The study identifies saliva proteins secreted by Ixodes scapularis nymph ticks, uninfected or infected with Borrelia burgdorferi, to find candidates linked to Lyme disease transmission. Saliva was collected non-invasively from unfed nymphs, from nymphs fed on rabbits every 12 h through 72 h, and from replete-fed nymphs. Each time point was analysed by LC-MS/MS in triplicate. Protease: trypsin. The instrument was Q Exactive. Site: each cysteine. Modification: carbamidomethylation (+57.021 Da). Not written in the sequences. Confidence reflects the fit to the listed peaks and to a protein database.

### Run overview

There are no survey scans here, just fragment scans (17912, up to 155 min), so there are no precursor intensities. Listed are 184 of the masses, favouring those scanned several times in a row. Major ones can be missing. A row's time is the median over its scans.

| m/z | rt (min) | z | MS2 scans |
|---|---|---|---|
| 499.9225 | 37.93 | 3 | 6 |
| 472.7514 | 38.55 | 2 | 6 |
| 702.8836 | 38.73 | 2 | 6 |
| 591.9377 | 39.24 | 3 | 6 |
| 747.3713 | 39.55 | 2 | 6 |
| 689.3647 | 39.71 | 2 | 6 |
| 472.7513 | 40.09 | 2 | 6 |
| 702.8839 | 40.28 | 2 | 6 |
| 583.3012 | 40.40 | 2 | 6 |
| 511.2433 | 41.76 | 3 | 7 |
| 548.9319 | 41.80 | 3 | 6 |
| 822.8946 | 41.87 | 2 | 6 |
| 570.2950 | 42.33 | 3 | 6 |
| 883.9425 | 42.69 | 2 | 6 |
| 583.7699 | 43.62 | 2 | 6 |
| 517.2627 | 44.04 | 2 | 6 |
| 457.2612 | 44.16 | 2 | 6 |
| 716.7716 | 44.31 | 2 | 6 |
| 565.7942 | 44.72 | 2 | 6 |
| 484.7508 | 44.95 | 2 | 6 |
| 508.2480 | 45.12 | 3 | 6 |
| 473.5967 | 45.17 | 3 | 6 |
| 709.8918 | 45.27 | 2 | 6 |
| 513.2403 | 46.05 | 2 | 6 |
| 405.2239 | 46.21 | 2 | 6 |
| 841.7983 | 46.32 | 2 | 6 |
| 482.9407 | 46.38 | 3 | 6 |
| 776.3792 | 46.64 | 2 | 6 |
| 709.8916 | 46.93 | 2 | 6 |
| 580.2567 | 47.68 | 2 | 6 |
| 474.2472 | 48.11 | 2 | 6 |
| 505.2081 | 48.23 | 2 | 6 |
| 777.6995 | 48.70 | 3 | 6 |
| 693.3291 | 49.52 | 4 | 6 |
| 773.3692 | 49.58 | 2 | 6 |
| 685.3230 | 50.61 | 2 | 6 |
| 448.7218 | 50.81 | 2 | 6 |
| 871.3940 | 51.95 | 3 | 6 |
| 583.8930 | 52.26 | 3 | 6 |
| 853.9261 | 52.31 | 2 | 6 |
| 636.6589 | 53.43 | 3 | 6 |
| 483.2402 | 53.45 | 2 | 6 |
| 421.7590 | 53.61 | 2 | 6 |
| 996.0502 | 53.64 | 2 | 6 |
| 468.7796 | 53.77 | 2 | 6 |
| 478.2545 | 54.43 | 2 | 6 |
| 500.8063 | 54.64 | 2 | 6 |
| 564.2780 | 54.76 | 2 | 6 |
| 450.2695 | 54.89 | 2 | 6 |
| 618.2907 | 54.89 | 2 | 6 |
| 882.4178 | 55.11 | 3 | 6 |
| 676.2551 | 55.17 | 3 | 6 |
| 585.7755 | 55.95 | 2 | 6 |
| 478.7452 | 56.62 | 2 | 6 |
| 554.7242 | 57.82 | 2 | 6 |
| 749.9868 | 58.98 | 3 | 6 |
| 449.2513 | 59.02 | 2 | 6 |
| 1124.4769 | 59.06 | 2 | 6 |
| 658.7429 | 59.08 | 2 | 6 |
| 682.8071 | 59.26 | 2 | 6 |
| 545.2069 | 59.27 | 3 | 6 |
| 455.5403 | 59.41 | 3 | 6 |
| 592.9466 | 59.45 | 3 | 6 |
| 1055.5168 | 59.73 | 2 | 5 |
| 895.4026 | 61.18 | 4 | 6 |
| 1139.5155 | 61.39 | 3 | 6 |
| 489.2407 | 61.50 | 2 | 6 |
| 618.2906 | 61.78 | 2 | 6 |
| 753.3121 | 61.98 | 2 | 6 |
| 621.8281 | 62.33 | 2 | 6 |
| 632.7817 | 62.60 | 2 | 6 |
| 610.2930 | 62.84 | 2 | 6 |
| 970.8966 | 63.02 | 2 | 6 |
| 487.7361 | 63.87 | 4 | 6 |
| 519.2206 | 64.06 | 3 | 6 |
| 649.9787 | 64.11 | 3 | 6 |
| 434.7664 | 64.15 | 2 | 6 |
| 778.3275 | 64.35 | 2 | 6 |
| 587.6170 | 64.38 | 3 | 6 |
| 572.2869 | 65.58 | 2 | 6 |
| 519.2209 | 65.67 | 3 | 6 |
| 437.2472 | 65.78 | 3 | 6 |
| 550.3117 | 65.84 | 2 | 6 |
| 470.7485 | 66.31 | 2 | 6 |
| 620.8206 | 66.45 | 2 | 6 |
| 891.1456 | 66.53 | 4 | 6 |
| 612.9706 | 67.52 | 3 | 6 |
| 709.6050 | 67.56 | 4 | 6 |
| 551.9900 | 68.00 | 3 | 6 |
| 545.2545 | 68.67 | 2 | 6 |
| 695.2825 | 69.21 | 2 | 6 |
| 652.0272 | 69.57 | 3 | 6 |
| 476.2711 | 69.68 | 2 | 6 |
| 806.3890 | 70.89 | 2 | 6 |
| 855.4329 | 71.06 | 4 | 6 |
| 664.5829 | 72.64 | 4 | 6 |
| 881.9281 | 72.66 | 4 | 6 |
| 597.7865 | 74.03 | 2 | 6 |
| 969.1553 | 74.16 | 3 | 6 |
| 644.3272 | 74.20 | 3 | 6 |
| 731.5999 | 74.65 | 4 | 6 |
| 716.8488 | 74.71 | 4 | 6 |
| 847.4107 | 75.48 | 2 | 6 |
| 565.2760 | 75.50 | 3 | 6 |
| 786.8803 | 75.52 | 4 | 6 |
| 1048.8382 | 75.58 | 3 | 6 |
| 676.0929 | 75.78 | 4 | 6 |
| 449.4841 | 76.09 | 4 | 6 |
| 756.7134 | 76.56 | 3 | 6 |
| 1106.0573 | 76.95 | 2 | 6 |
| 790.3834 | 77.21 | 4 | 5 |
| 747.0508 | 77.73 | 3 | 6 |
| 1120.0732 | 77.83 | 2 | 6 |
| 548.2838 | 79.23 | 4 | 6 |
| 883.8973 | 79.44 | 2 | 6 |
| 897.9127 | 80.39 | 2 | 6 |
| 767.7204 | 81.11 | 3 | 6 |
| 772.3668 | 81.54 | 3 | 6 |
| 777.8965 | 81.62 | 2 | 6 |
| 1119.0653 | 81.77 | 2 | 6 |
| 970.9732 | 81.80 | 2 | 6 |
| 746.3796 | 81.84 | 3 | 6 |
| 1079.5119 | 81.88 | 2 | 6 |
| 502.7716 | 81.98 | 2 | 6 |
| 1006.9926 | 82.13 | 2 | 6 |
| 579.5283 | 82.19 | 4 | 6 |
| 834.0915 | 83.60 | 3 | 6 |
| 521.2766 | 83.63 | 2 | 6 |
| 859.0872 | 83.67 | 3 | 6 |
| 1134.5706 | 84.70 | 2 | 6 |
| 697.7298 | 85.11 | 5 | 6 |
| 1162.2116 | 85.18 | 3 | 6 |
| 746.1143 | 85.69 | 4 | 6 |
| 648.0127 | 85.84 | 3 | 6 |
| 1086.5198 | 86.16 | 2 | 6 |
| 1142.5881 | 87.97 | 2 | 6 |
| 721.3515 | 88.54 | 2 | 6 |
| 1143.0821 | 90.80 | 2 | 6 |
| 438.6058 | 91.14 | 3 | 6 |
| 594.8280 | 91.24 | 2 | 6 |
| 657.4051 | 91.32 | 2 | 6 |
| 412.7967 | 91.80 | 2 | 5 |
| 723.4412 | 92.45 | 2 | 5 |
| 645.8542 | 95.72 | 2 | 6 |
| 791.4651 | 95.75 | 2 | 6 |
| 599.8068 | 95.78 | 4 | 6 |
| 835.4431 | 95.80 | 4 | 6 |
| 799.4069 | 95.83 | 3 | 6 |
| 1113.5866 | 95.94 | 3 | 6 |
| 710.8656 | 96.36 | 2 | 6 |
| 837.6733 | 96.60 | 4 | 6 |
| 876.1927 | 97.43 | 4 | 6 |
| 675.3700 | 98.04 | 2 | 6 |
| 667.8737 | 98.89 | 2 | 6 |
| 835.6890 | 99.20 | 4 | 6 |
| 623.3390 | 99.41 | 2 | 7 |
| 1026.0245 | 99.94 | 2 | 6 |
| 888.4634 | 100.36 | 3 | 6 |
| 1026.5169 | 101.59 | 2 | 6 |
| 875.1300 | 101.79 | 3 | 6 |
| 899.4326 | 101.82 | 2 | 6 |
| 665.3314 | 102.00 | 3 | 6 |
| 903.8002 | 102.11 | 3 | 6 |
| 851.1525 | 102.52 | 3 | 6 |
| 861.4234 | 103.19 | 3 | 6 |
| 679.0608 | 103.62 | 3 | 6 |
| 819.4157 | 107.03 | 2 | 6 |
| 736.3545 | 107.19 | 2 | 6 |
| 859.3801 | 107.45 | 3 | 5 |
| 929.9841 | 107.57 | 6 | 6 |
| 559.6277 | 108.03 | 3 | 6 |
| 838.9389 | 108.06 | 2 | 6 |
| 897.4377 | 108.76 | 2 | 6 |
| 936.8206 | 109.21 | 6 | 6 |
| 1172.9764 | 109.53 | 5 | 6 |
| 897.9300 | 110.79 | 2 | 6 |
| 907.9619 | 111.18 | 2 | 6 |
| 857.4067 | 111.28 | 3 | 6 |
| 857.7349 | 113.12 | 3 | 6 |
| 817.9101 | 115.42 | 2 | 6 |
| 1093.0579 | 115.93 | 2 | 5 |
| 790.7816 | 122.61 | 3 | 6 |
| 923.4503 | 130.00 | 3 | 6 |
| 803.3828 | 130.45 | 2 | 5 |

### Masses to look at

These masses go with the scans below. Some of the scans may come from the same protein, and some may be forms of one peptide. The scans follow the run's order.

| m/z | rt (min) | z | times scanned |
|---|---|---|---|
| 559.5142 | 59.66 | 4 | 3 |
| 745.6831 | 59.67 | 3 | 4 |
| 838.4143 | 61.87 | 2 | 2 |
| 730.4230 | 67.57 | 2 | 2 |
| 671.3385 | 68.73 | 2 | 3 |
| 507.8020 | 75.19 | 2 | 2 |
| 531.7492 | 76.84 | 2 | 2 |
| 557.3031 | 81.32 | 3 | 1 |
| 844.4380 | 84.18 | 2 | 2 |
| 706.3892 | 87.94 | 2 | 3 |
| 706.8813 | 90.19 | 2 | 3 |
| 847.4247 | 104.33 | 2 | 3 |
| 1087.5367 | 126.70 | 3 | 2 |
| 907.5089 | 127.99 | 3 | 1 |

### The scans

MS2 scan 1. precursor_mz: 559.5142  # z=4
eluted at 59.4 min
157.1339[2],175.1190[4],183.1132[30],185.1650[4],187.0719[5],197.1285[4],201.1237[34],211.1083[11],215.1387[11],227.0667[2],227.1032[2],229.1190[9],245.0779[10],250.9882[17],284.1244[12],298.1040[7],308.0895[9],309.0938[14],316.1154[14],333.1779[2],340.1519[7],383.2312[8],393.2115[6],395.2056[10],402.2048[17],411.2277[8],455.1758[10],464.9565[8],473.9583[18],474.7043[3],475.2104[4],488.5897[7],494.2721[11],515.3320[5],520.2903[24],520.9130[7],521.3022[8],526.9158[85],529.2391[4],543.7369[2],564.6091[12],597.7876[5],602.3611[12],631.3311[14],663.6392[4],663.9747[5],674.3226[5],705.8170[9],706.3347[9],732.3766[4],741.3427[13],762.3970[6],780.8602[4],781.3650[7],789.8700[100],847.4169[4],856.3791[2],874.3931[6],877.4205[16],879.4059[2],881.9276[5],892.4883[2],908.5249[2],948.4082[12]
Annotated peaks:
m/z 175.1190: y1 +R
m/z 395.2056: y3 +YG
m/z 494.2721: y4 +V
m/z 631.3311: y5 +H
m/z 597.7876: y9++
m/z 705.8170: y11++ +TD
m/z 741.3427: y12++ +A
m/z 789.8700: y13++ +P
m/z 526.9158: y13+++
m/z 564.6091: y14+++ +L
m/z 881.9276: y15++ +A
m/z 229.1190: b2 +EV
m/z 780.8602: y13-H2O++
m/z 211.1083: b2-H2O
m/z 340.1519: b3-H2O
m/z 455.1758: b4-H2O
m/z 201.1237: a2
m/z 187.0719: internal DA
m/z 227.0667: internal ED-H2O
m/z 245.0779: internal ED
m/z 298.1040: internal EDA-H2O
m/z 316.1154: internal EDA
m/z 383.2312: internal LPAT
m/z 781.3650: y13-H2O++ 13C
Possible identities:
  EVEDALPATDREYDHVYGR - likely

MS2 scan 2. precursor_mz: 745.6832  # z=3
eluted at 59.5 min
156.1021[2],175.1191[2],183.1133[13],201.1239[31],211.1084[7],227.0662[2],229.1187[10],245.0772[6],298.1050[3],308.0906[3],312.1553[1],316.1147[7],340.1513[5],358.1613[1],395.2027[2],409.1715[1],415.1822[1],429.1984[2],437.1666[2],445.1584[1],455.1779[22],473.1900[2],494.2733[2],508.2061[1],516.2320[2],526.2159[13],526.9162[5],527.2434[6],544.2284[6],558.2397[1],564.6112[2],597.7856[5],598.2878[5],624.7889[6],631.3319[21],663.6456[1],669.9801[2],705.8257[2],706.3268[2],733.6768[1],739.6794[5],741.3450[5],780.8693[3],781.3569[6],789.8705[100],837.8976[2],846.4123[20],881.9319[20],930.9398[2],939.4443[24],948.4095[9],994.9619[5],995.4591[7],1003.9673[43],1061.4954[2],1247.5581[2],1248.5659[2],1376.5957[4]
Annotated peaks:
m/z 175.1191: y1 +R
m/z 395.2027: y3 +YG
m/z 494.2733: y4 +V
m/z 631.3319: y5 +H
m/z 597.7856: y9++
m/z 705.8257: y11++ +TD
m/z 741.3450: y12++ +A
m/z 789.8705: y13++ +P
m/z 846.4123: y14++ +L
m/z 881.9319: y15++ +A
m/z 939.4443: y16++ +D
m/z 1003.9673: y17++ +E
m/z 229.1187: b2 +EV
m/z 358.1613: b3 +E
m/z 473.1900: b4 +D
m/z 544.2284: b5 +A
m/z 780.8693: y13-H2O++
m/z 781.3569: y13-NH3++
m/z 837.8976: y14-NH3++
m/z 930.9398: y16-NH3++
m/z 994.9619: y17-H2O++
m/z 995.4591: y17-NH3++
m/z 211.1084: b2-H2O
m/z 340.1513: b3-H2O
m/z 455.1779: b4-H2O
m/z 526.2159: b5-H2O
m/z 201.1239: a2
m/z 516.2320: a5
m/z 739.6794: p-H2O+++
m/z 227.0662: internal ED-H2O
m/z 245.0772: internal ED
m/z 298.1050: internal EDA-H2O
m/z 316.1147: internal EDA
m/z 415.1822: internal VEDA
m/z 429.1984: internal EDAL
m/z 598.2878: y9++ 13C
m/z 706.3268: y11++ 13C
Possible identities:
  EVEDALPATDREYDHVYGR - likely

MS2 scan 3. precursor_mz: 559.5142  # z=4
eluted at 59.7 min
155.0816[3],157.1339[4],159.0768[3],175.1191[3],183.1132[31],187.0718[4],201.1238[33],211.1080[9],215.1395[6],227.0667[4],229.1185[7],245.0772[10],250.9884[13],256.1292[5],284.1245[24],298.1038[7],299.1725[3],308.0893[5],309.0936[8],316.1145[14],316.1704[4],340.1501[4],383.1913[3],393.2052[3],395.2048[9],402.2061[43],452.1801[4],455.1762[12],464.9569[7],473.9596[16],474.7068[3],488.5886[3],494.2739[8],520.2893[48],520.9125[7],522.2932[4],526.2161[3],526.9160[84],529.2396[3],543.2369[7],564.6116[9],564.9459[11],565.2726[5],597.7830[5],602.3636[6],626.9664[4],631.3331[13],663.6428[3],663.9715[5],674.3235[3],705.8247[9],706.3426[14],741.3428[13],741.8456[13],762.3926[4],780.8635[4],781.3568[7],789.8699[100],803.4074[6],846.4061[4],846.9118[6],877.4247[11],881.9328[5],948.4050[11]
Annotated peaks:
m/z 175.1191: y1 +R
m/z 395.2048: y3 +YG
m/z 494.2739: y4 +V
m/z 631.3331: y5 +H
m/z 316.1704: y5++
m/z 597.7830: y9++
m/z 705.8247: y11++ +TD
m/z 741.3428: y12++ +A
m/z 789.8699: y13++ +P
m/z 526.9160: y13+++
m/z 846.4061: y14++ +L
m/z 564.6116: y14+++
m/z 881.9328: y15++ +A
m/z 229.1185: b2 +EV
m/z 780.8635: y13-H2O++
m/z 781.3568: y13-NH3++
m/z 211.1080: b2-H2O
m/z 340.1501: b3-H2O
m/z 455.1762: b4-H2O
m/z 526.2161: b5-H2O
m/z 201.1238: a2
m/z 159.0768: internal DA-CO
m/z 187.0718: internal DA
m/z 227.0667: internal ED-H2O
m/z 245.0772: internal ED
m/z 298.1038: internal EDA-H2O
m/z 316.1145: internal EDA
m/z 564.9459: y14+++ 13C
m/z 741.8456: y12++ 13C
m/z 846.9118: y14++ 13C
Possible identities:
  EVEDALPATDREYDHVYGR - likely

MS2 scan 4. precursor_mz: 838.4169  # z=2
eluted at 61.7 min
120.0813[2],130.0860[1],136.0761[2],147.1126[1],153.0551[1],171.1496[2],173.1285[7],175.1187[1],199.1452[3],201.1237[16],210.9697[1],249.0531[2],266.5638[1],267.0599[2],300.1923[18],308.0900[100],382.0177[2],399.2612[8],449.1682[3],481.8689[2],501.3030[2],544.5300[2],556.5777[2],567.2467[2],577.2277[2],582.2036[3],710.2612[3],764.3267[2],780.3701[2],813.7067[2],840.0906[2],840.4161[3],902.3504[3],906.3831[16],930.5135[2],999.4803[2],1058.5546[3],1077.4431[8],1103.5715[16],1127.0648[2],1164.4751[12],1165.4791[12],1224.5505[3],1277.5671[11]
Annotated peaks:
m/z 147.1126: y1 +K
m/z 582.2036: y4 +CDC
m/z 710.2612: y5 +Q
m/z 906.3831: y7 +PV
m/z 1077.4431: y9 +GN
m/z 1164.4751: y10 +S
m/z 1277.5671: y11 +L
m/z 201.1237: b2 +TV
m/z 300.1923: b3 +V
m/z 399.2612: b4 +V
m/z 130.0860: y1-NH3
m/z 173.1285: a2
m/z 1165.4791: y10 13C
Possible identities:
  TVVVLSGNPVQCDCK - very likely
From: Leucine-rich transmembrane protein, putative (8037173, B7Q7T6)

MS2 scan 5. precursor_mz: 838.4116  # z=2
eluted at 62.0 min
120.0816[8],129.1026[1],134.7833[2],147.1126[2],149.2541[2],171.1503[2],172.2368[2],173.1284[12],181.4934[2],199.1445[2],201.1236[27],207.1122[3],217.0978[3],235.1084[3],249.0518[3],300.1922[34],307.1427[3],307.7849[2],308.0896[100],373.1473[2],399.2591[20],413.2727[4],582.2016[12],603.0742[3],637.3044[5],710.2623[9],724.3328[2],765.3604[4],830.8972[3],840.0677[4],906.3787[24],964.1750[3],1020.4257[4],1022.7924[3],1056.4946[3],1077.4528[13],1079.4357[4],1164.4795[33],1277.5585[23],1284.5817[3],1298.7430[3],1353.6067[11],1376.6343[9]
The same precursor as scan 4 and at about the same time. Shared peaks include that scan's b4, y1, y4, y5, y7, y9, y10 and y11.
Annotated peaks:
m/z 147.1126: y1 +K
m/z 307.1427: y2 +C
m/z 582.2016: y4 +CD
m/z 710.2623: y5 +Q
m/z 906.3787: y7 +PV
m/z 1020.4257: y8 +N
m/z 1077.4528: y9 +G
m/z 1164.4795: y10 +S
m/z 1277.5585: y11 +L
m/z 1376.6343: y12 +V
m/z 201.1236: b2 +TV
m/z 300.1922: b3 +V
m/z 399.2591: b4 +V
m/z 129.1026: y1-H2O
m/z 173.1284: a2
m/z 171.1503: internal VV-CO
m/z 199.1445: internal VV
Possible identities:
  TVVVLSGNPVQCDCK - near certain
From: Leucine-rich transmembrane protein, putative (8037173, B7Q7T6)

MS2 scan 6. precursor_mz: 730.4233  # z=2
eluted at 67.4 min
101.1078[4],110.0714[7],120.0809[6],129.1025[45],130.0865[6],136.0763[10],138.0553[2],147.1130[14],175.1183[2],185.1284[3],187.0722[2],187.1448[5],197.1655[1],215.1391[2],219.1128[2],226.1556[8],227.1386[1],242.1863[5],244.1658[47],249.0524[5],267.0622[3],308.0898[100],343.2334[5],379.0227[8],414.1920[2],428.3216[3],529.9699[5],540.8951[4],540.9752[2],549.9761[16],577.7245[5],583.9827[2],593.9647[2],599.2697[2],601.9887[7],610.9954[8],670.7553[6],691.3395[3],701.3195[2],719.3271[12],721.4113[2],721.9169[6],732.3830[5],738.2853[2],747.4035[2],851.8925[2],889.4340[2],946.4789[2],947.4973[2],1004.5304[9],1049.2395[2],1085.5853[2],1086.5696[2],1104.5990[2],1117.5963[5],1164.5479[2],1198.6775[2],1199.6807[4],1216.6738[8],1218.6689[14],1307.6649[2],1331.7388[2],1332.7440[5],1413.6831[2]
Annotated peaks:
m/z 147.1130: y1 +K
m/z 244.1658: y2 +P
m/z 947.4973: y9
m/z 1004.5304: y10 +G
m/z 1117.5963: y11 +I
m/z 1218.6689: y12 +T
m/z 1331.7388: y13 +L
m/z 242.1863: b2 +KL
m/z 343.2334: b3 +T
m/z 1216.6738: b12
m/z 129.1025: y1-H2O
m/z 130.0865: y1-NH3
m/z 226.1556: y2-H2O
m/z 227.1386: y2-NH3
m/z 1085.5853: b11-H2O
m/z 1086.5696: b11-NH3
m/z 1198.6775: b12-H2O
m/z 101.1078: a1
m/z 721.4113: p-H2O++
m/z 721.9169: p-NH3++
Possible identities:
  KLTIGDSSLTSLPK - near certain
From: Leucine-rich transmembrane protein, putative (8037173, B7Q7T6)

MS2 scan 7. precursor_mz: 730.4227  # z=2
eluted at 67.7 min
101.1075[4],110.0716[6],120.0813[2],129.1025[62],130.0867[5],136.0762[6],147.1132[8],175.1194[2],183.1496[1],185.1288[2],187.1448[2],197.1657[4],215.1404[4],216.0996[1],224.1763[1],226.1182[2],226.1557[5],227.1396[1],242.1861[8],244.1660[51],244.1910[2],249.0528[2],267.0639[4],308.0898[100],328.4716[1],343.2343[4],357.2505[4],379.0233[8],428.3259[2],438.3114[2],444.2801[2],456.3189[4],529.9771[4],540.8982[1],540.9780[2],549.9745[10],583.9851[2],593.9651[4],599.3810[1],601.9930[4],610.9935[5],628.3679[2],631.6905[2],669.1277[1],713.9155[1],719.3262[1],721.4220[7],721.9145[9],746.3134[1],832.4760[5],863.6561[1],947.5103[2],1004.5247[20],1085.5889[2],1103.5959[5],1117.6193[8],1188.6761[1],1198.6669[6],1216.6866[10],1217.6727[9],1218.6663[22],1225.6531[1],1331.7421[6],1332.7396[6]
The same precursor as scan 6 and at about the same time. Recurring here: scan 6's b12, y1, y2, y9, y10, y11, y12 and y13.
Annotated peaks:
m/z 147.1132: y1 +K
m/z 244.1660: y2 +P
m/z 357.2505: y3 +L
m/z 444.2801: y4 +S
m/z 832.4760: y8
m/z 947.5103: y9 +D
m/z 1004.5247: y10 +G
m/z 1117.6193: y11 +I
m/z 1218.6663: y12 +T
m/z 1331.7421: y13 +L
m/z 242.1861: b2 +KL
m/z 343.2343: b3 +T
m/z 456.3189: b4 +I
m/z 628.3679: b6 +GD
m/z 1103.5959: b11
m/z 1216.6866: b12 +L
m/z 129.1025: y1-H2O
m/z 130.0867: y1-NH3
m/z 226.1557: y2-H2O
m/z 227.1396: y2-NH3
m/z 224.1763: b2-H2O
m/z 438.3114: b4-H2O
m/z 1085.5889: b11-H2O
m/z 1198.6669: b12-H2O
m/z 101.1075: a1
m/z 428.3259: a4
m/z 721.4220: p-H2O++
m/z 721.9145: p-NH3++
m/z 187.1448: internal LT-CO
m/z 215.1404: internal LT
m/z 1332.7396: y13 13C
Possible identities:
  KLTIGDSSLTSLPK - near certain
From: Leucine-rich transmembrane protein, putative (8037173, B7Q7T6)

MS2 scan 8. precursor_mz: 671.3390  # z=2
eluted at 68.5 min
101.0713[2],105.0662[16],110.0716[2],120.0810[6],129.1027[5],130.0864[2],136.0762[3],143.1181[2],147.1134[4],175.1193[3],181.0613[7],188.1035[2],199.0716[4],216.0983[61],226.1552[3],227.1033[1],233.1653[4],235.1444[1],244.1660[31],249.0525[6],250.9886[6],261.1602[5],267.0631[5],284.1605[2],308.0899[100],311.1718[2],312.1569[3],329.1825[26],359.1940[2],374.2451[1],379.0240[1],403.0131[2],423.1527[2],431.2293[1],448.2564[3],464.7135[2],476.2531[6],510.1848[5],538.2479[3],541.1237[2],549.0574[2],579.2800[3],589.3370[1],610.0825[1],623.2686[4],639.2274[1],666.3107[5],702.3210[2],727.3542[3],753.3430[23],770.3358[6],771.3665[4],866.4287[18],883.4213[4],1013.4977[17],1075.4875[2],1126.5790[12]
Annotated peaks:
m/z 147.1134: y1 +K
m/z 244.1660: y2 +P
m/z 359.1940: y3 +D
m/z 579.2800: y5 +GY
m/z 666.3107: y6 +S
m/z 753.3430: y7 +S
m/z 866.4287: y8 +I
m/z 1013.4977: y9 +F
m/z 1126.5790: y10 +L
m/z 216.0983: b2 +SQ
m/z 329.1825: b3 +L
m/z 476.2531: b4 +F
m/z 589.3370: b5 +I
m/z 129.1027: y1-H2O
m/z 130.0864: y1-NH3
m/z 226.1552: y2-H2O
m/z 199.0716: b2-NH3
m/z 311.1718: b3-H2O
m/z 312.1569: b3-NH3
m/z 188.1035: a2
m/z 448.2564: a4
m/z 233.1653: internal LF-CO
m/z 261.1602: internal LF
m/z 374.2451: internal LFI
m/z 423.1527: internal SGYD
m/z 101.0713: immonium Q
m/z 120.0810: immonium F
m/z 136.0762: immonium Y
Possible identities:
  SQLFISSGYDPK - likely

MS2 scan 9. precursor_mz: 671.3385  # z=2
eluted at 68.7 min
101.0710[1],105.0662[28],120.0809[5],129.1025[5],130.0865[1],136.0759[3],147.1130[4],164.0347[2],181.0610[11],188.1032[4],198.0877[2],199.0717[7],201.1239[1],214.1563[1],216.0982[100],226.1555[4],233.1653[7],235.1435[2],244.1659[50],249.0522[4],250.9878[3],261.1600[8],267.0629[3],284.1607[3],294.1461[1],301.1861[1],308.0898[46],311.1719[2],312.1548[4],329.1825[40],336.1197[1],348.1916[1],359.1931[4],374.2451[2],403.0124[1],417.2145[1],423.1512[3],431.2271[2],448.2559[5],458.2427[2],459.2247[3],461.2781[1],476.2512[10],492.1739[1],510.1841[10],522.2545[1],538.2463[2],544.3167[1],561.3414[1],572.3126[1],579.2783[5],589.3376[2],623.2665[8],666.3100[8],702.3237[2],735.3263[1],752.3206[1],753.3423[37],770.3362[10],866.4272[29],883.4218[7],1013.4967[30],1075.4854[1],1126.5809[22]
Annotated peaks:
m/z 147.1130: y1 +K
m/z 244.1659: y2 +P
m/z 359.1931: y3 +D
m/z 522.2545: y4 +Y
m/z 579.2783: y5 +G
m/z 666.3100: y6 +S
m/z 753.3423: y7 +S
m/z 866.4272: y8 +I
m/z 1013.4967: y9 +F
m/z 1126.5809: y10 +L
m/z 216.0982: b2 +SQ
m/z 329.1825: b3 +L
m/z 476.2512: b4 +F
m/z 589.3376: b5 +I
m/z 129.1025: y1-H2O
m/z 130.0865: y1-NH3
m/z 226.1555: y2-H2O
m/z 735.3263: y7-H2O
m/z 198.0877: b2-H2O
m/z 199.0717: b2-NH3
m/z 311.1719: b3-H2O
m/z 312.1548: b3-NH3
m/z 458.2427: b4-H2O
m/z 459.2247: b4-NH3
m/z 572.3126: b5-NH3
m/z 188.1032: a2
m/z 301.1861: a3
m/z 448.2559: a4
m/z 561.3414: a5
m/z 201.1239: internal IS
m/z 233.1653: internal LF-CO
m/z 261.1600: internal LF
m/z 336.1197: internal GYD
m/z 348.1916: internal FIS
m/z 374.2451: internal LFI
m/z 423.1512: internal SGYD
m/z 461.2781: internal LFIS
m/z 101.0710: immonium Q
m/z 120.0809: immonium F
m/z 136.0759: immonium Y
Possible identities:
  SQLFISSGYDPK - likely

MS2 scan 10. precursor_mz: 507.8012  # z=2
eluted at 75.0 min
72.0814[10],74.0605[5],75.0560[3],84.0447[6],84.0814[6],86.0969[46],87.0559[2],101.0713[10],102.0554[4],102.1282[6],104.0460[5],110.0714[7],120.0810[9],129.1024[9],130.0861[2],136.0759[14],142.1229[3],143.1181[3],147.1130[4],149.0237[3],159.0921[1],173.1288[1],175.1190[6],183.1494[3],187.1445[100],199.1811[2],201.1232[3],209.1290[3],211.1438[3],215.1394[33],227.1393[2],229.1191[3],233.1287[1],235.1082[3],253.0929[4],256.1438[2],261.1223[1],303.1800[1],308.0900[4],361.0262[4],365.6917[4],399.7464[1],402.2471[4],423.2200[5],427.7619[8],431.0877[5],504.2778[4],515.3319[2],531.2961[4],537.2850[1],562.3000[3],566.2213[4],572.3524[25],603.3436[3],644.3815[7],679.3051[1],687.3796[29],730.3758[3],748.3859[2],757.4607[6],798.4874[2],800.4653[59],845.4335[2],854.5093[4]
Annotated peaks:
m/z 175.1190: y1 +R
m/z 303.1800: y2 +Q
m/z 402.2471: y3 +V
m/z 687.3796: y6 +LDG
m/z 800.4653: y7 +L
m/z 215.1394: b2 +TL
m/z 74.0605: a1
m/z 187.1445: a2
m/z 201.1232: internal LD-CO
m/z 229.1191: internal LD
m/z 72.0814: immonium V
m/z 84.0447: immonium Q-NH3
m/z 86.0969: immonium L/I
m/z 101.0713: immonium Q
Possible identities:
  TLLLDGVQR - likely
  TLLDLGVQR - long shot
These differ by one swap of neighbours.
From: Hemicentin-1 (HMCN1, G1T5K0, Oryctolagus cuniculus), if the peptide is right

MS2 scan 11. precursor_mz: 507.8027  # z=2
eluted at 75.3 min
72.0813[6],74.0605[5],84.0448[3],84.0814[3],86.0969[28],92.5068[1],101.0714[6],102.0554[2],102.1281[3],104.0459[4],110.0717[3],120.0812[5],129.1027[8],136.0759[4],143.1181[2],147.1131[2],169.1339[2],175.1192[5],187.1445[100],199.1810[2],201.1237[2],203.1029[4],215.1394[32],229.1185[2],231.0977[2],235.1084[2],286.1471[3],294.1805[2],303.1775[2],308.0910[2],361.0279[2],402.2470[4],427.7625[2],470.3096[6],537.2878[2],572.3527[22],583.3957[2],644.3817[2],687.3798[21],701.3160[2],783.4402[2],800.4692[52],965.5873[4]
Annotated peaks:
m/z 175.1192: y1 +R
m/z 303.1775: y2 +Q
m/z 402.2470: y3 +V
m/z 687.3798: y6 +LDG
m/z 800.4692: y7 +L
m/z 215.1394: b2 +TL
m/z 783.4402: y7-NH3
m/z 74.0605: a1
m/z 187.1445: a2
m/z 201.1237: internal LD-CO
m/z 229.1185: internal LD
m/z 72.0813: immonium V
m/z 84.0448: immonium Q-NH3
m/z 86.0969: immonium L/I
m/z 101.0714: immonium Q
Possible identities:
  TLLLDGVQR - likely
  TLLDLGVQR - long shot
These differ by one swap of neighbours.
From: Hemicentin-1 (HMCN1, G1T5K0, Oryctolagus cuniculus), if the peptide is right

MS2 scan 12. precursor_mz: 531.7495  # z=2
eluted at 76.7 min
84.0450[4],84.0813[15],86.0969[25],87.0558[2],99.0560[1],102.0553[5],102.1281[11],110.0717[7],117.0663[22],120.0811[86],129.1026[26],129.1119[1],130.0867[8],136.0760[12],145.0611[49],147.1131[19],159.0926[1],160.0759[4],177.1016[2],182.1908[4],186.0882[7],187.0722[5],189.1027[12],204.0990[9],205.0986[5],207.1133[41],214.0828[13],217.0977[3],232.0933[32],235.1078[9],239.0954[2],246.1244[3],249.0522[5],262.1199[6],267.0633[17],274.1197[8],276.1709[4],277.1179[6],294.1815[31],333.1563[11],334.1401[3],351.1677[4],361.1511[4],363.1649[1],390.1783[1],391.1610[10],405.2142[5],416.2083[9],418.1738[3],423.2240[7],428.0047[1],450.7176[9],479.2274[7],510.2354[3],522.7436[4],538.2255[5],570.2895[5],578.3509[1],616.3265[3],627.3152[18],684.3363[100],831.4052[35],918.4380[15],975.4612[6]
Annotated peaks:
m/z 147.1131: y1 +K
m/z 294.1815: y2 +F
m/z 423.2240: y3 +E
m/z 570.2895: y4 +F
m/z 627.3152: y5 +G
m/z 684.3363: y6 +G
m/z 831.4052: y7 +F
m/z 416.2083: y7++
m/z 918.4380: y8 +S
m/z 975.4612: y9 +G
m/z 145.0611: b2 +SG
m/z 232.0933: b3 +S
m/z 129.1026: y1-H2O
m/z 130.0867: y1-NH3
m/z 276.1709: y2-H2O
m/z 405.2142: y3-H2O
m/z 450.7176: y8-H2O++
m/z 479.2274: y9-H2O++
m/z 214.0828: b3-H2O
m/z 361.1511: b4-H2O
m/z 418.1738: b5-H2O
m/z 117.0663: a2
m/z 204.0990: a3
m/z 522.7436: p-H2O++
m/z 177.1016: internal FG-CO
m/z 205.0986: internal FG
m/z 207.1133: internal SF-CO
m/z 217.0977: internal SF-H2O
m/z 235.1078: internal SF
m/z 262.1199: internal FGG
m/z 277.1179: internal FE
m/z 334.1401: internal GFE
m/z 391.1610: internal GGFE
m/z 84.0450: immonium E-H2O
m/z 84.0813: immonium K-NH3
m/z 102.0553: immonium E
m/z 120.0811: immonium F
Possible identities:
  SGSFGGFEFK - near certain
From: Secreted salivary gland peptide, putative (IscW_ISCW023620, B7QL34)

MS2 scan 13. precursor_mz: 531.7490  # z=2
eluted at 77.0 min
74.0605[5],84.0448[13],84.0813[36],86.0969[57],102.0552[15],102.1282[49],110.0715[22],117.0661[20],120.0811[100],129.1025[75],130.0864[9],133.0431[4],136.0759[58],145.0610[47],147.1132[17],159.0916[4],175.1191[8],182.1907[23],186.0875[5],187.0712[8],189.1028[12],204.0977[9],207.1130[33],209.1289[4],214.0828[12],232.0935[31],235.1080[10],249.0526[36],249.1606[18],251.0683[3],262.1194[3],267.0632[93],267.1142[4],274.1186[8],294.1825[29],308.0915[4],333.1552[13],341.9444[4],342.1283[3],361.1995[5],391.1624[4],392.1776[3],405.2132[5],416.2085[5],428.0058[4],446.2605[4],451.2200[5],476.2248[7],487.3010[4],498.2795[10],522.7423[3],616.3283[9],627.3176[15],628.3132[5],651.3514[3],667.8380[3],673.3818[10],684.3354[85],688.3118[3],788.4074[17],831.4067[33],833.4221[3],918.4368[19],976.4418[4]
Same precursor as scan 12 and at about the same time. Recurring here: that scan's b3, y1, y2, y5, y6, y7, y7++ and y8.
Annotated peaks:
m/z 147.1132: y1 +K
m/z 294.1825: y2 +F
m/z 627.3176: y5 +GFE
m/z 684.3354: y6 +G
m/z 831.4067: y7 +F
m/z 416.2085: y7++
m/z 918.4368: y8 +S
m/z 145.0610: b2 +SG
m/z 232.0935: b3 +S
m/z 129.1025: y1-H2O
m/z 130.0864: y1-NH3
m/z 405.2132: y3-H2O
m/z 214.0828: b3-H2O
m/z 117.0661: a2
m/z 204.0977: a3
m/z 522.7423: p-H2O++
m/z 262.1194: internal FGG
m/z 391.1624: internal GGFE
m/z 84.0448: immonium E-H2O
m/z 84.0813: immonium K-NH3
m/z 102.0552: immonium E
m/z 120.0811: immonium F
Possible identities:
  SGSFGGFEFK - near certain
From: Secreted salivary gland peptide, putative (IscW_ISCW023620, B7QL34)

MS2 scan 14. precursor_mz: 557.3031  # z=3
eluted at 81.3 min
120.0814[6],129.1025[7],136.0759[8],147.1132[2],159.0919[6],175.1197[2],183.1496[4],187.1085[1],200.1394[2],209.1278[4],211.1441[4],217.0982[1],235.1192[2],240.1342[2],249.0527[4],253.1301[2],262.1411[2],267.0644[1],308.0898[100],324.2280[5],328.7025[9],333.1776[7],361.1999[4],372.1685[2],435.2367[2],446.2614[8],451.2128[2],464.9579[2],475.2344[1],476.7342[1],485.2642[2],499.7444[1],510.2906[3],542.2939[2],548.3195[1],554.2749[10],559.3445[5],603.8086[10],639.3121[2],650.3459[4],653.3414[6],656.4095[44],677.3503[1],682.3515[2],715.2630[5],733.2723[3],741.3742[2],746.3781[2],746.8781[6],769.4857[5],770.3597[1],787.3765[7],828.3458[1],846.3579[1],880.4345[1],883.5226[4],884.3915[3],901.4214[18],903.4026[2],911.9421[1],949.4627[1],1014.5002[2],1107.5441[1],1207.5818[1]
Annotated peaks:
m/z 147.1132: y1 +K
m/z 262.1411: y2 +D
m/z 333.1776: y3 +A
m/z 446.2614: y4 +L
m/z 559.3445: y5 +L
m/z 328.7025: y6++ +P
m/z 769.4857: y7 +I
m/z 883.5226: y8 +N
m/z 542.2939: b6
m/z 787.3765: b8 +NM
m/z 901.4214: b9 +N
m/z 451.2128: b9++
m/z 1014.5002: b10 +I
m/z 129.1025: y1-H2O
m/z 240.1342: b2-H2O
m/z 639.3121: b7-NH3
m/z 770.3597: b8-NH3
m/z 884.3915: b9-NH3
m/z 324.2280: internal IPL
m/z 510.2906: internal PLLAD
Possible identities:
  KEGGLGNMNIPLLADK - near certain
From: thioredoxin-dependent peroxiredoxin (IscW_ISCW010532, B7Q8W6)

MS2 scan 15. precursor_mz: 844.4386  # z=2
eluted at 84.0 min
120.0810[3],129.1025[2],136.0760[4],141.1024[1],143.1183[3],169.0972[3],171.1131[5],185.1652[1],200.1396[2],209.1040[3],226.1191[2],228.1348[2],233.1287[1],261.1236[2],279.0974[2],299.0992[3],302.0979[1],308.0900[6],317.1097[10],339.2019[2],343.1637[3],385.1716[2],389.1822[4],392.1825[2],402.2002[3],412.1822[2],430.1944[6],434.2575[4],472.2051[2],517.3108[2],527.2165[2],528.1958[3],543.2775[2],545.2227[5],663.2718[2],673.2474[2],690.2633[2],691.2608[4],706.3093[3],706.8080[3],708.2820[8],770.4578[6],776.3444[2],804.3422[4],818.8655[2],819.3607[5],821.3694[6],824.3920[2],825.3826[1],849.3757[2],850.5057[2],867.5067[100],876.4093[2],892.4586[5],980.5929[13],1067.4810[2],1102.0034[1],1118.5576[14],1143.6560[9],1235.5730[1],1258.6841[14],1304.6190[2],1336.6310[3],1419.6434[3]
Annotated peaks:
m/z 517.3108: y5
m/z 770.4578: y8 +PGV
m/z 867.5067: y9 +P
m/z 434.2575: y9++
m/z 980.5929: y10 +L
m/z 1143.6560: y11 +Y
m/z 1258.6841: y12 +D
m/z 317.1097: b3 +DSN
m/z 430.1944: b4 +I
m/z 545.2227: b5 +D
m/z 708.2820: b6 +Y
m/z 821.3694: b7 +L
m/z 299.0992: b3-H2O
m/z 412.1822: b4-H2O
m/z 527.2165: b5-H2O
m/z 528.1958: b5-NH3
m/z 691.2608: b6-NH3
m/z 804.3422: b7-NH3
m/z 402.2002: a4
m/z 200.1396: internal NI-CO
m/z 228.1348: internal NI
m/z 279.0974: internal DY
m/z 343.1637: internal NID
m/z 392.1825: internal IDY
m/z 136.0760: immonium Y
Possible identities:
  DSNIDYLPPGVLAGTR - very likely
From: Leucine-rich transmembrane protein, putative (8037173, B7Q7T6)

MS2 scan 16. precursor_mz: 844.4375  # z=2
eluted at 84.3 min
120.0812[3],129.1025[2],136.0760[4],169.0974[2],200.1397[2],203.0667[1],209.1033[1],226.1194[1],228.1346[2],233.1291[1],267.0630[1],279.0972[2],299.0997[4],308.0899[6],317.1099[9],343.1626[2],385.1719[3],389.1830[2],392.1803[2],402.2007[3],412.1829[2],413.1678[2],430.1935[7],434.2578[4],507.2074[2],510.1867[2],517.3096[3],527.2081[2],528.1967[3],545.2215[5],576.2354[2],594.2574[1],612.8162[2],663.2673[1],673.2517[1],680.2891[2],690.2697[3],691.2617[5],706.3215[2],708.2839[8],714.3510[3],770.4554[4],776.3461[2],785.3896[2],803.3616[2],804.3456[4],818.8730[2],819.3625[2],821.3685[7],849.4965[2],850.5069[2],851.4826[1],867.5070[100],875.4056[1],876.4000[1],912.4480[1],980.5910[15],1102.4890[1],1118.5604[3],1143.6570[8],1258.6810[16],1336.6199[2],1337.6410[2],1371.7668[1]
Same precursor as scan 15 and at about the same time. Shared peaks include that scan's b7, y5, y8, y9, y9++, y10, y11 and y12.
Annotated peaks:
m/z 517.3096: y5
m/z 770.4554: y8 +PGV
m/z 867.5070: y9 +P
m/z 434.2578: y9++
m/z 980.5910: y10 +L
m/z 1143.6570: y11 +Y
m/z 1258.6810: y12 +D
m/z 1371.7668: y13 +I
m/z 203.0667: b2 +DS
m/z 317.1099: b3 +N
m/z 430.1935: b4 +I
m/z 545.2215: b5 +D
m/z 708.2839: b6 +Y
m/z 821.3685: b7 +L
m/z 849.4965: y9-H2O
m/z 299.0997: b3-H2O
m/z 412.1829: b4-H2O
m/z 413.1678: b4-NH3
m/z 527.2081: b5-H2O
m/z 528.1967: b5-NH3
m/z 690.2697: b6-H2O
m/z 691.2617: b6-NH3
m/z 803.3616: b7-H2O
m/z 804.3456: b7-NH3
m/z 402.2007: a4
m/z 680.2891: a6
m/z 200.1397: internal NI-CO
m/z 228.1346: internal NI
m/z 279.0972: internal DY
m/z 343.1626: internal NID
m/z 392.1803: internal IDY
m/z 136.0760: immonium Y
Possible identities:
  DSNIDYLPPGVLAGTR - near certain
From: Leucine-rich transmembrane protein, putative (8037173, B7Q7T6)

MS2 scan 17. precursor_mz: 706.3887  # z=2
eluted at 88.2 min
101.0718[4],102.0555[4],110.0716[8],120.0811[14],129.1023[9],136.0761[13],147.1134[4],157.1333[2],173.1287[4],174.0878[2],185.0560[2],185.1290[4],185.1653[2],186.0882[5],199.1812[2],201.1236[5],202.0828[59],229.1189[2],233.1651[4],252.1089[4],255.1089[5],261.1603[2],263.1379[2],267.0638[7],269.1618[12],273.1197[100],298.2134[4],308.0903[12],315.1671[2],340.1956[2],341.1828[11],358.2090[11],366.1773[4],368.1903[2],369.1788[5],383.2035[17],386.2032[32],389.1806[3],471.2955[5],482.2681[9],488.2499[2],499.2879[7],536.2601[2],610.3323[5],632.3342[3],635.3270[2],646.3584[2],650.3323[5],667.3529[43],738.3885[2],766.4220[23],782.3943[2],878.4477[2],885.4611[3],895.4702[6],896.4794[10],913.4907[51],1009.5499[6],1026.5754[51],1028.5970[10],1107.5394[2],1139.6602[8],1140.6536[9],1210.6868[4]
Annotated peaks:
m/z 269.1618: y2 +HL
m/z 383.2035: y3 +N
m/z 482.2681: y4 +V
m/z 610.3323: y5 +Q
m/z 667.3529: y6 +G
m/z 766.4220: y7 +V
m/z 913.4907: y8 +F
m/z 1026.5754: y9 +L
m/z 1139.6602: y10 +I
m/z 1210.6868: y11 +A
m/z 202.0828: b2 +SN
m/z 273.1197: b3 +A
m/z 386.2032: b4 +I
m/z 499.2879: b5 +L
m/z 646.3584: b6 +F
m/z 366.1773: y3-NH3
m/z 650.3323: y6-NH3
m/z 1009.5499: y9-NH3
m/z 185.0560: b2-NH3
m/z 255.1089: b3-H2O
m/z 368.1903: b4-H2O
m/z 369.1788: b4-NH3
m/z 632.3342: b12-NH3++
m/z 174.0878: a2
m/z 358.2090: a4
m/z 471.2955: a5
m/z 157.1333: internal AI-CO
m/z 185.1290: internal AI
m/z 186.0882: internal NA
m/z 233.1651: internal LF-CO
m/z 252.1089: internal NH
m/z 261.1603: internal LF
m/z 298.2134: internal AIL
m/z 101.0718: immonium Q
m/z 110.0716: immonium H
m/z 120.0811: immonium F
m/z 1140.6536: y10 13C
Possible identities:
  SNAILFVGQVNHL - near certain
From: Secreted salivary gland peptide, putative (IscW_ISCW023620, B7QL34)

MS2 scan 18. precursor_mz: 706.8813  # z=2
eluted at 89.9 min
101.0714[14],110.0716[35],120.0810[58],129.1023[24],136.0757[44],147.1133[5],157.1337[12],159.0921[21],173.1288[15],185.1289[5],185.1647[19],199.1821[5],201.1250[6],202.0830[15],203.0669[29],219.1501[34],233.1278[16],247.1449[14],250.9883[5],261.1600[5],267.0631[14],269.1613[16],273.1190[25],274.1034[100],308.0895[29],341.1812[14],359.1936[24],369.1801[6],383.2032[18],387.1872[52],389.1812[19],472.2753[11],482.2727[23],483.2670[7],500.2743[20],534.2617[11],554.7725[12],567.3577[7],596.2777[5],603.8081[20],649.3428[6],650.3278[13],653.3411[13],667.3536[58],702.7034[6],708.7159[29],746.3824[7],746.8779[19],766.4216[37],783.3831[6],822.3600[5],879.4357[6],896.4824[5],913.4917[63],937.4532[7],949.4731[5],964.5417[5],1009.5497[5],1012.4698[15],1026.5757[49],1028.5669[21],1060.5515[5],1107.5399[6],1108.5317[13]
Compared with scan 17, the neutral mass is about 0.99 Da heavier. Recurring here: scan 17's y2, y3, y4, y6, y7, y8 and y9. Moved by the same mass: that scan's b2 to 203.0669, b3 to 274.1034, b4 to 387.1872, b5 to 500.2743.
Annotated peaks:
m/z 269.1613: y2 +HL
m/z 383.2032: y3 +N
m/z 482.2727: y4 +V
m/z 667.3536: y6 +GQ
m/z 766.4216: y7 +V
m/z 913.4917: y8 +F
m/z 1026.5757: y9 +L
m/z 203.0669: b2 +SN[+0.9840]
m/z 274.1034: b3 +A
m/z 387.1872: b4 +I
m/z 500.2743: b5 +L
m/z 650.3278: y6-NH3
m/z 1009.5497: y9-NH3
m/z 369.1801: b4-H2O
m/z 359.1936: a4
m/z 472.2753: a5
m/z 157.1337: internal AI-CO
m/z 185.1289: internal AI
m/z 219.1501: internal FV-CO
m/z 247.1449: internal FV
m/z 261.1600: internal LF
m/z 101.0714: immonium Q
m/z 110.0716: immonium H
m/z 120.0810: immonium F
Possible identities:
  SN[+0.9840]AILFVGQVNHL - near certain
From: Secreted salivary gland peptide, putative (IscW_ISCW023620, B7QL34)

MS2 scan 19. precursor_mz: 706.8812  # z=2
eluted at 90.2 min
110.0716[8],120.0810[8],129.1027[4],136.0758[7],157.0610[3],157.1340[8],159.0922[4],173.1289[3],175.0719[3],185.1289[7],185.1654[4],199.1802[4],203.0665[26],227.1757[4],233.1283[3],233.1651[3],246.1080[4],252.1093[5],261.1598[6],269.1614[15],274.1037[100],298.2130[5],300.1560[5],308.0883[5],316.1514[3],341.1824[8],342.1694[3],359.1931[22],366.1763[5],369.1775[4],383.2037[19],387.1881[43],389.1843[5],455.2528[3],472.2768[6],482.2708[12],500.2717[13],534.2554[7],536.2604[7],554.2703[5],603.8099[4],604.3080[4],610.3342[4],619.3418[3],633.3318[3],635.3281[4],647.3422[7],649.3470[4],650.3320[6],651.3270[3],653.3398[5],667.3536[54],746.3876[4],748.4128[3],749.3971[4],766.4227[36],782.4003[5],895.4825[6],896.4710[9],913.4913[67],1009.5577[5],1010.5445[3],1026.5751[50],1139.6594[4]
The same precursor as scan 18 and at about the same time. The peaks in common include scan 18's b5, y2, y3, y4, y6, y7, y8 and y9.
Annotated peaks:
m/z 269.1614: y2 +HL
m/z 383.2037: y3 +N
m/z 482.2708: y4 +V
m/z 610.3342: y5 +Q
m/z 667.3536: y6 +G
m/z 766.4227: y7 +V
m/z 913.4913: y8 +F
m/z 1026.5751: y9 +L
m/z 1139.6594: y10 +I
m/z 203.0665: b2 +SN[+0.9840]
m/z 274.1037: b3 +A
m/z 387.1881: b4 +I
m/z 500.2717: b5 +L
m/z 647.3422: b6 +F
m/z 366.1763: y3-NH3
m/z 650.3320: y6-NH3
m/z 749.3971: y7-NH3
m/z 896.4710: y8-NH3
m/z 1009.5577: y9-NH3
m/z 369.1775: b4-H2O
m/z 175.0719: a2
m/z 246.1080: a3
m/z 359.1931: a4
m/z 472.2768: a5
m/z 619.3418: a6
m/z 157.1340: internal AI-CO
m/z 185.1289: internal AI
m/z 199.1802: internal IL-CO
m/z 227.1757: internal IL
m/z 233.1651: internal LF-CO
m/z 252.1093: internal NH
m/z 261.1598: internal LF
m/z 298.2130: internal AIL
m/z 300.1560: internal N[+0.9840]AI
m/z 110.0716: immonium H
m/z 120.0810: immonium F
Possible identities:
  SN[+0.9840]AILFVGQVNHL - near certain
From: Secreted salivary gland peptide, putative (IscW_ISCW023620, B7QL34)

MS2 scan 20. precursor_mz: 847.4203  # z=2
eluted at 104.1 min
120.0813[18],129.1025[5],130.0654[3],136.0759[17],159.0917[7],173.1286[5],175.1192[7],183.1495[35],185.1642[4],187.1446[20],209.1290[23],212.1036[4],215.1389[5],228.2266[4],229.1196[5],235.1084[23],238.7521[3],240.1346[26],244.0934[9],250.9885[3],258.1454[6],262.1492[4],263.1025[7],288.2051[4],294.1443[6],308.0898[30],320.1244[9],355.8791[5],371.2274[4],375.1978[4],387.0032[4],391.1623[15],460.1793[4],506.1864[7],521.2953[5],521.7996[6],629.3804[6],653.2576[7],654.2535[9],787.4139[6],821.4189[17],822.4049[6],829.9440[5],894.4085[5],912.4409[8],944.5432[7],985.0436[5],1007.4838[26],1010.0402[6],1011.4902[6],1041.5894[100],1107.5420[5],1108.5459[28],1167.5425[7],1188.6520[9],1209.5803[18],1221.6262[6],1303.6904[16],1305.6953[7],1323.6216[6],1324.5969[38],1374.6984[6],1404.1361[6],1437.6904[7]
Annotated peaks:
m/z 175.1192: y1 +R
m/z 288.2051: y2 +L
m/z 629.3804: y5 +QVN
m/z 944.5432: y8 +AMI
m/z 1041.5894: y9 +P
m/z 521.2953: y9++
m/z 1188.6520: y10 +F
m/z 1303.6904: y11 +D
m/z 1374.6984: y12 +A
m/z 263.1025: b2 +DF
m/z 320.1244: b3 +G
m/z 391.1623: b4 +A
m/z 506.1864: b5 +D
m/z 653.2576: b6 +F
m/z 235.1084: a2
m/z 244.0934: internal GAD
m/z 120.0813: immonium F
m/z 521.7996: y9++ 13C
Possible identities:
  DFGADFPAMIQVNLR - near certain
From: Leucine-rich transmembrane protein, putative (8037173, B7Q7T6)

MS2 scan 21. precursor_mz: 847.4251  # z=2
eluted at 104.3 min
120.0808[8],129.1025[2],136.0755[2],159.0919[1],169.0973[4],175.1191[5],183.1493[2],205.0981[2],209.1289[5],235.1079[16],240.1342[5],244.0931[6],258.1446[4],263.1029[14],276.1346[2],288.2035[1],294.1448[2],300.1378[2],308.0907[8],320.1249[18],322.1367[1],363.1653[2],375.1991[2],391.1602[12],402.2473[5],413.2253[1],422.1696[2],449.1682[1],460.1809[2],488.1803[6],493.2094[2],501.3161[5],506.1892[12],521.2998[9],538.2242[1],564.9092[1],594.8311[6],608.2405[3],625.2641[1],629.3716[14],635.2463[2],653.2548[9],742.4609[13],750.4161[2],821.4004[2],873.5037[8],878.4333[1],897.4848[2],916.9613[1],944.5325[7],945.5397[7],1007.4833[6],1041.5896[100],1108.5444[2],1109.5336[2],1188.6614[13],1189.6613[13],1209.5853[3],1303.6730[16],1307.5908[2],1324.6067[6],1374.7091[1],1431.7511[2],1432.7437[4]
The same precursor as scan 20 and at about the same time. Recurring here: scan 20's y2, y5, y8, y9, y9++, y10, y11 and y12.
Annotated peaks:
m/z 175.1191: y1 +R
m/z 288.2035: y2 +L
m/z 402.2473: y3 +N
m/z 501.3161: y4 +V
m/z 629.3716: y5 +Q
m/z 742.4609: y6 +I
m/z 873.5037: y7 +M
m/z 944.5325: y8 +A
m/z 1041.5896: y9 +P
m/z 521.2998: y9++
m/z 1188.6614: y10 +F
m/z 594.8311: y10++
m/z 1303.6730: y11 +D
m/z 1374.7091: y12 +A
m/z 1431.7511: y13 +G
m/z 263.1029: b2 +DF
m/z 320.1249: b3 +G
m/z 391.1602: b4 +A
m/z 506.1892: b5 +D
m/z 653.2548: b6 +F
m/z 488.1803: b5-H2O
m/z 635.2463: b6-H2O
m/z 235.1079: a2
m/z 363.1653: a4
m/z 625.2641: a6
m/z 169.0973: internal PA
m/z 205.0981: internal FG
m/z 244.0931: internal GAD
m/z 276.1346: internal FGA
m/z 300.1378: internal PAM
m/z 413.2253: internal PAMI
m/z 120.0808: immonium F
m/z 945.5397: y8 13C
m/z 1189.6613: y10 13C
Possible identities:
  DFGADFPAMIQVNLR - near certain
From: Leucine-rich transmembrane protein, putative (8037173, B7Q7T6)

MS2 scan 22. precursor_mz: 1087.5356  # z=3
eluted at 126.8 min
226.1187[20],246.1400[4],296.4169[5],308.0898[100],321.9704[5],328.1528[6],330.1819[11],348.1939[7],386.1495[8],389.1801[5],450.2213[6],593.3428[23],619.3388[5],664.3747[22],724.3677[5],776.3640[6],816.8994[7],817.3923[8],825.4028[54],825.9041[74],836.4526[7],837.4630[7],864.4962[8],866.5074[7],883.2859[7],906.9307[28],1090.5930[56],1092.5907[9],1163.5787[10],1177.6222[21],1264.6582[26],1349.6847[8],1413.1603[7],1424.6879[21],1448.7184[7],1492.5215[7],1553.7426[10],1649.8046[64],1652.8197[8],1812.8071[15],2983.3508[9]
Annotated peaks:
m/z 593.3428: y5
m/z 664.3747: y6 +A
m/z 864.4962: y8 +SL
m/z 1090.5930: y10 +PE
m/z 1177.6222: y11 +S
m/z 1264.6582: y12 +S
m/z 1424.6879: y13 +C
m/z 1649.8046: y15 +PQ
m/z 825.4028: y15++
m/z 906.9307: y16++ +Y
m/z 348.1939: b3 +ISF
m/z 836.4526: b7
m/z 1349.6847: b11
m/z 816.8994: y15-NH3++
m/z 330.1819: b3-H2O
m/z 226.1187: internal PQ
m/z 328.1528: internal PET
m/z 386.1495: internal PQC
m/z 389.1801: internal YPQ
m/z 776.3640: internal PETWVY
m/z 825.9041: y15++ 13C
m/z 837.4630: b7 13C
Possible identities:
  ISFLLDFPETWVYPQCSSPESLAGTFLR - very likely
From: Leucine-rich transmembrane protein, putative (8037173, B7Q7T6)

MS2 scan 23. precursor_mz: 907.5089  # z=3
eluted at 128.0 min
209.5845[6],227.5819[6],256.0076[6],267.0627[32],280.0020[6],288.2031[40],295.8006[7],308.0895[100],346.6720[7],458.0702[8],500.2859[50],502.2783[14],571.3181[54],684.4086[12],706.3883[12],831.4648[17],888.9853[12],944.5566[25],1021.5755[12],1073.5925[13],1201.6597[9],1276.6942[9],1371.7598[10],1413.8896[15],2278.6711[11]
Annotated peaks:
m/z 288.2031: y2 +LR
m/z 500.2859: y4 +PD
m/z 571.3181: y5 +A
m/z 684.4086: y6 +L
m/z 831.4648: y7 +F
m/z 944.5566: y8 +L
m/z 1073.5925: y9 +E
m/z 1201.6597: y10 +Q
m/z 1371.7598: y12 +GL
m/z 706.3883: b6
m/z 1021.5755: b9 +TTL
m/z 888.9853: b16++
m/z 502.2783: b9-H2O++
Possible identities:
  HQLDLVTTLSQLGLQELFLAPDLR - very likely
From: Serpin family F member 2 (SERPINF2, G1SCK4, Oryctolagus cuniculus)

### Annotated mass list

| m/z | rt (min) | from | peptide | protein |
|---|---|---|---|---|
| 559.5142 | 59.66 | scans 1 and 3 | EVEDALPATDREYDHVYGR (uncertain) | - |
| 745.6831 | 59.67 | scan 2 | EVEDALPATDREYDHVYGR (uncertain) | - |
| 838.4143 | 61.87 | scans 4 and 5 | TVVVLSGNPVQCDCK | Leucine-rich transmembrane protein, putative (B7Q7T6) |
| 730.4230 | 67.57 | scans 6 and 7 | KLTIGDSSLTSLPK | Leucine-rich transmembrane protein, putative (B7Q7T6) |
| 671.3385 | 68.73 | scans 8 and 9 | SQLFISSGYDPK (uncertain) | - |
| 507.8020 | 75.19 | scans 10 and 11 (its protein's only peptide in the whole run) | TLLLDGVQR (uncertain) | HMCN1, if the peptide is right (rests on one peptide) |
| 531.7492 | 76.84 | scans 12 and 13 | SGSFGGFEFK | Secreted salivary gland peptide, putative (B7QL34) |
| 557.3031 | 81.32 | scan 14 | KEGGLGNMNIPLLADK | thioredoxin-dependent peroxiredoxin (B7Q8W6) |
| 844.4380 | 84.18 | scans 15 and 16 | DSNIDYLPPGVLAGTR | Leucine-rich transmembrane protein, putative (B7Q7T6) |
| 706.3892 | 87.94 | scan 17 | SNAILFVGQVNHL | Secreted salivary gland peptide, putative (B7QL34) |
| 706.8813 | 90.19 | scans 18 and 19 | SN[+0.9840]AILFVGQVNHL | Secreted salivary gland peptide, putative (B7QL34) |
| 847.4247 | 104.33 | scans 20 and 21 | DFGADFPAMIQVNLR | Leucine-rich transmembrane protein, putative (B7Q7T6) |
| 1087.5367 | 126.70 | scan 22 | ISFLLDFPETWVYPQCSSPESLAGTFLR | Leucine-rich transmembrane protein, putative (B7Q7T6) |
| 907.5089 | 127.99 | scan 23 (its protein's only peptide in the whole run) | HQLDLVTTLSQLGLQELFLAPDLR | SERPINF2 (rests on one peptide) |

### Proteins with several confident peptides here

- Scans 4, 5, 6, 7, 15, 16, 20, 21 and 22: 5 peptides of Leucine-rich transmembrane protein, putative (8037173, B7Q7T6). These scans cover residues 71-86, 216-244 and 264-306 of its 326 residues.
- Scans 12, 13, 17, 18 and 19: 2 peptides of Secreted salivary gland peptide, putative (IscW_ISCW023620, B7QL34). These scans cover residues 358-367 and 381-393 of its 393 residues.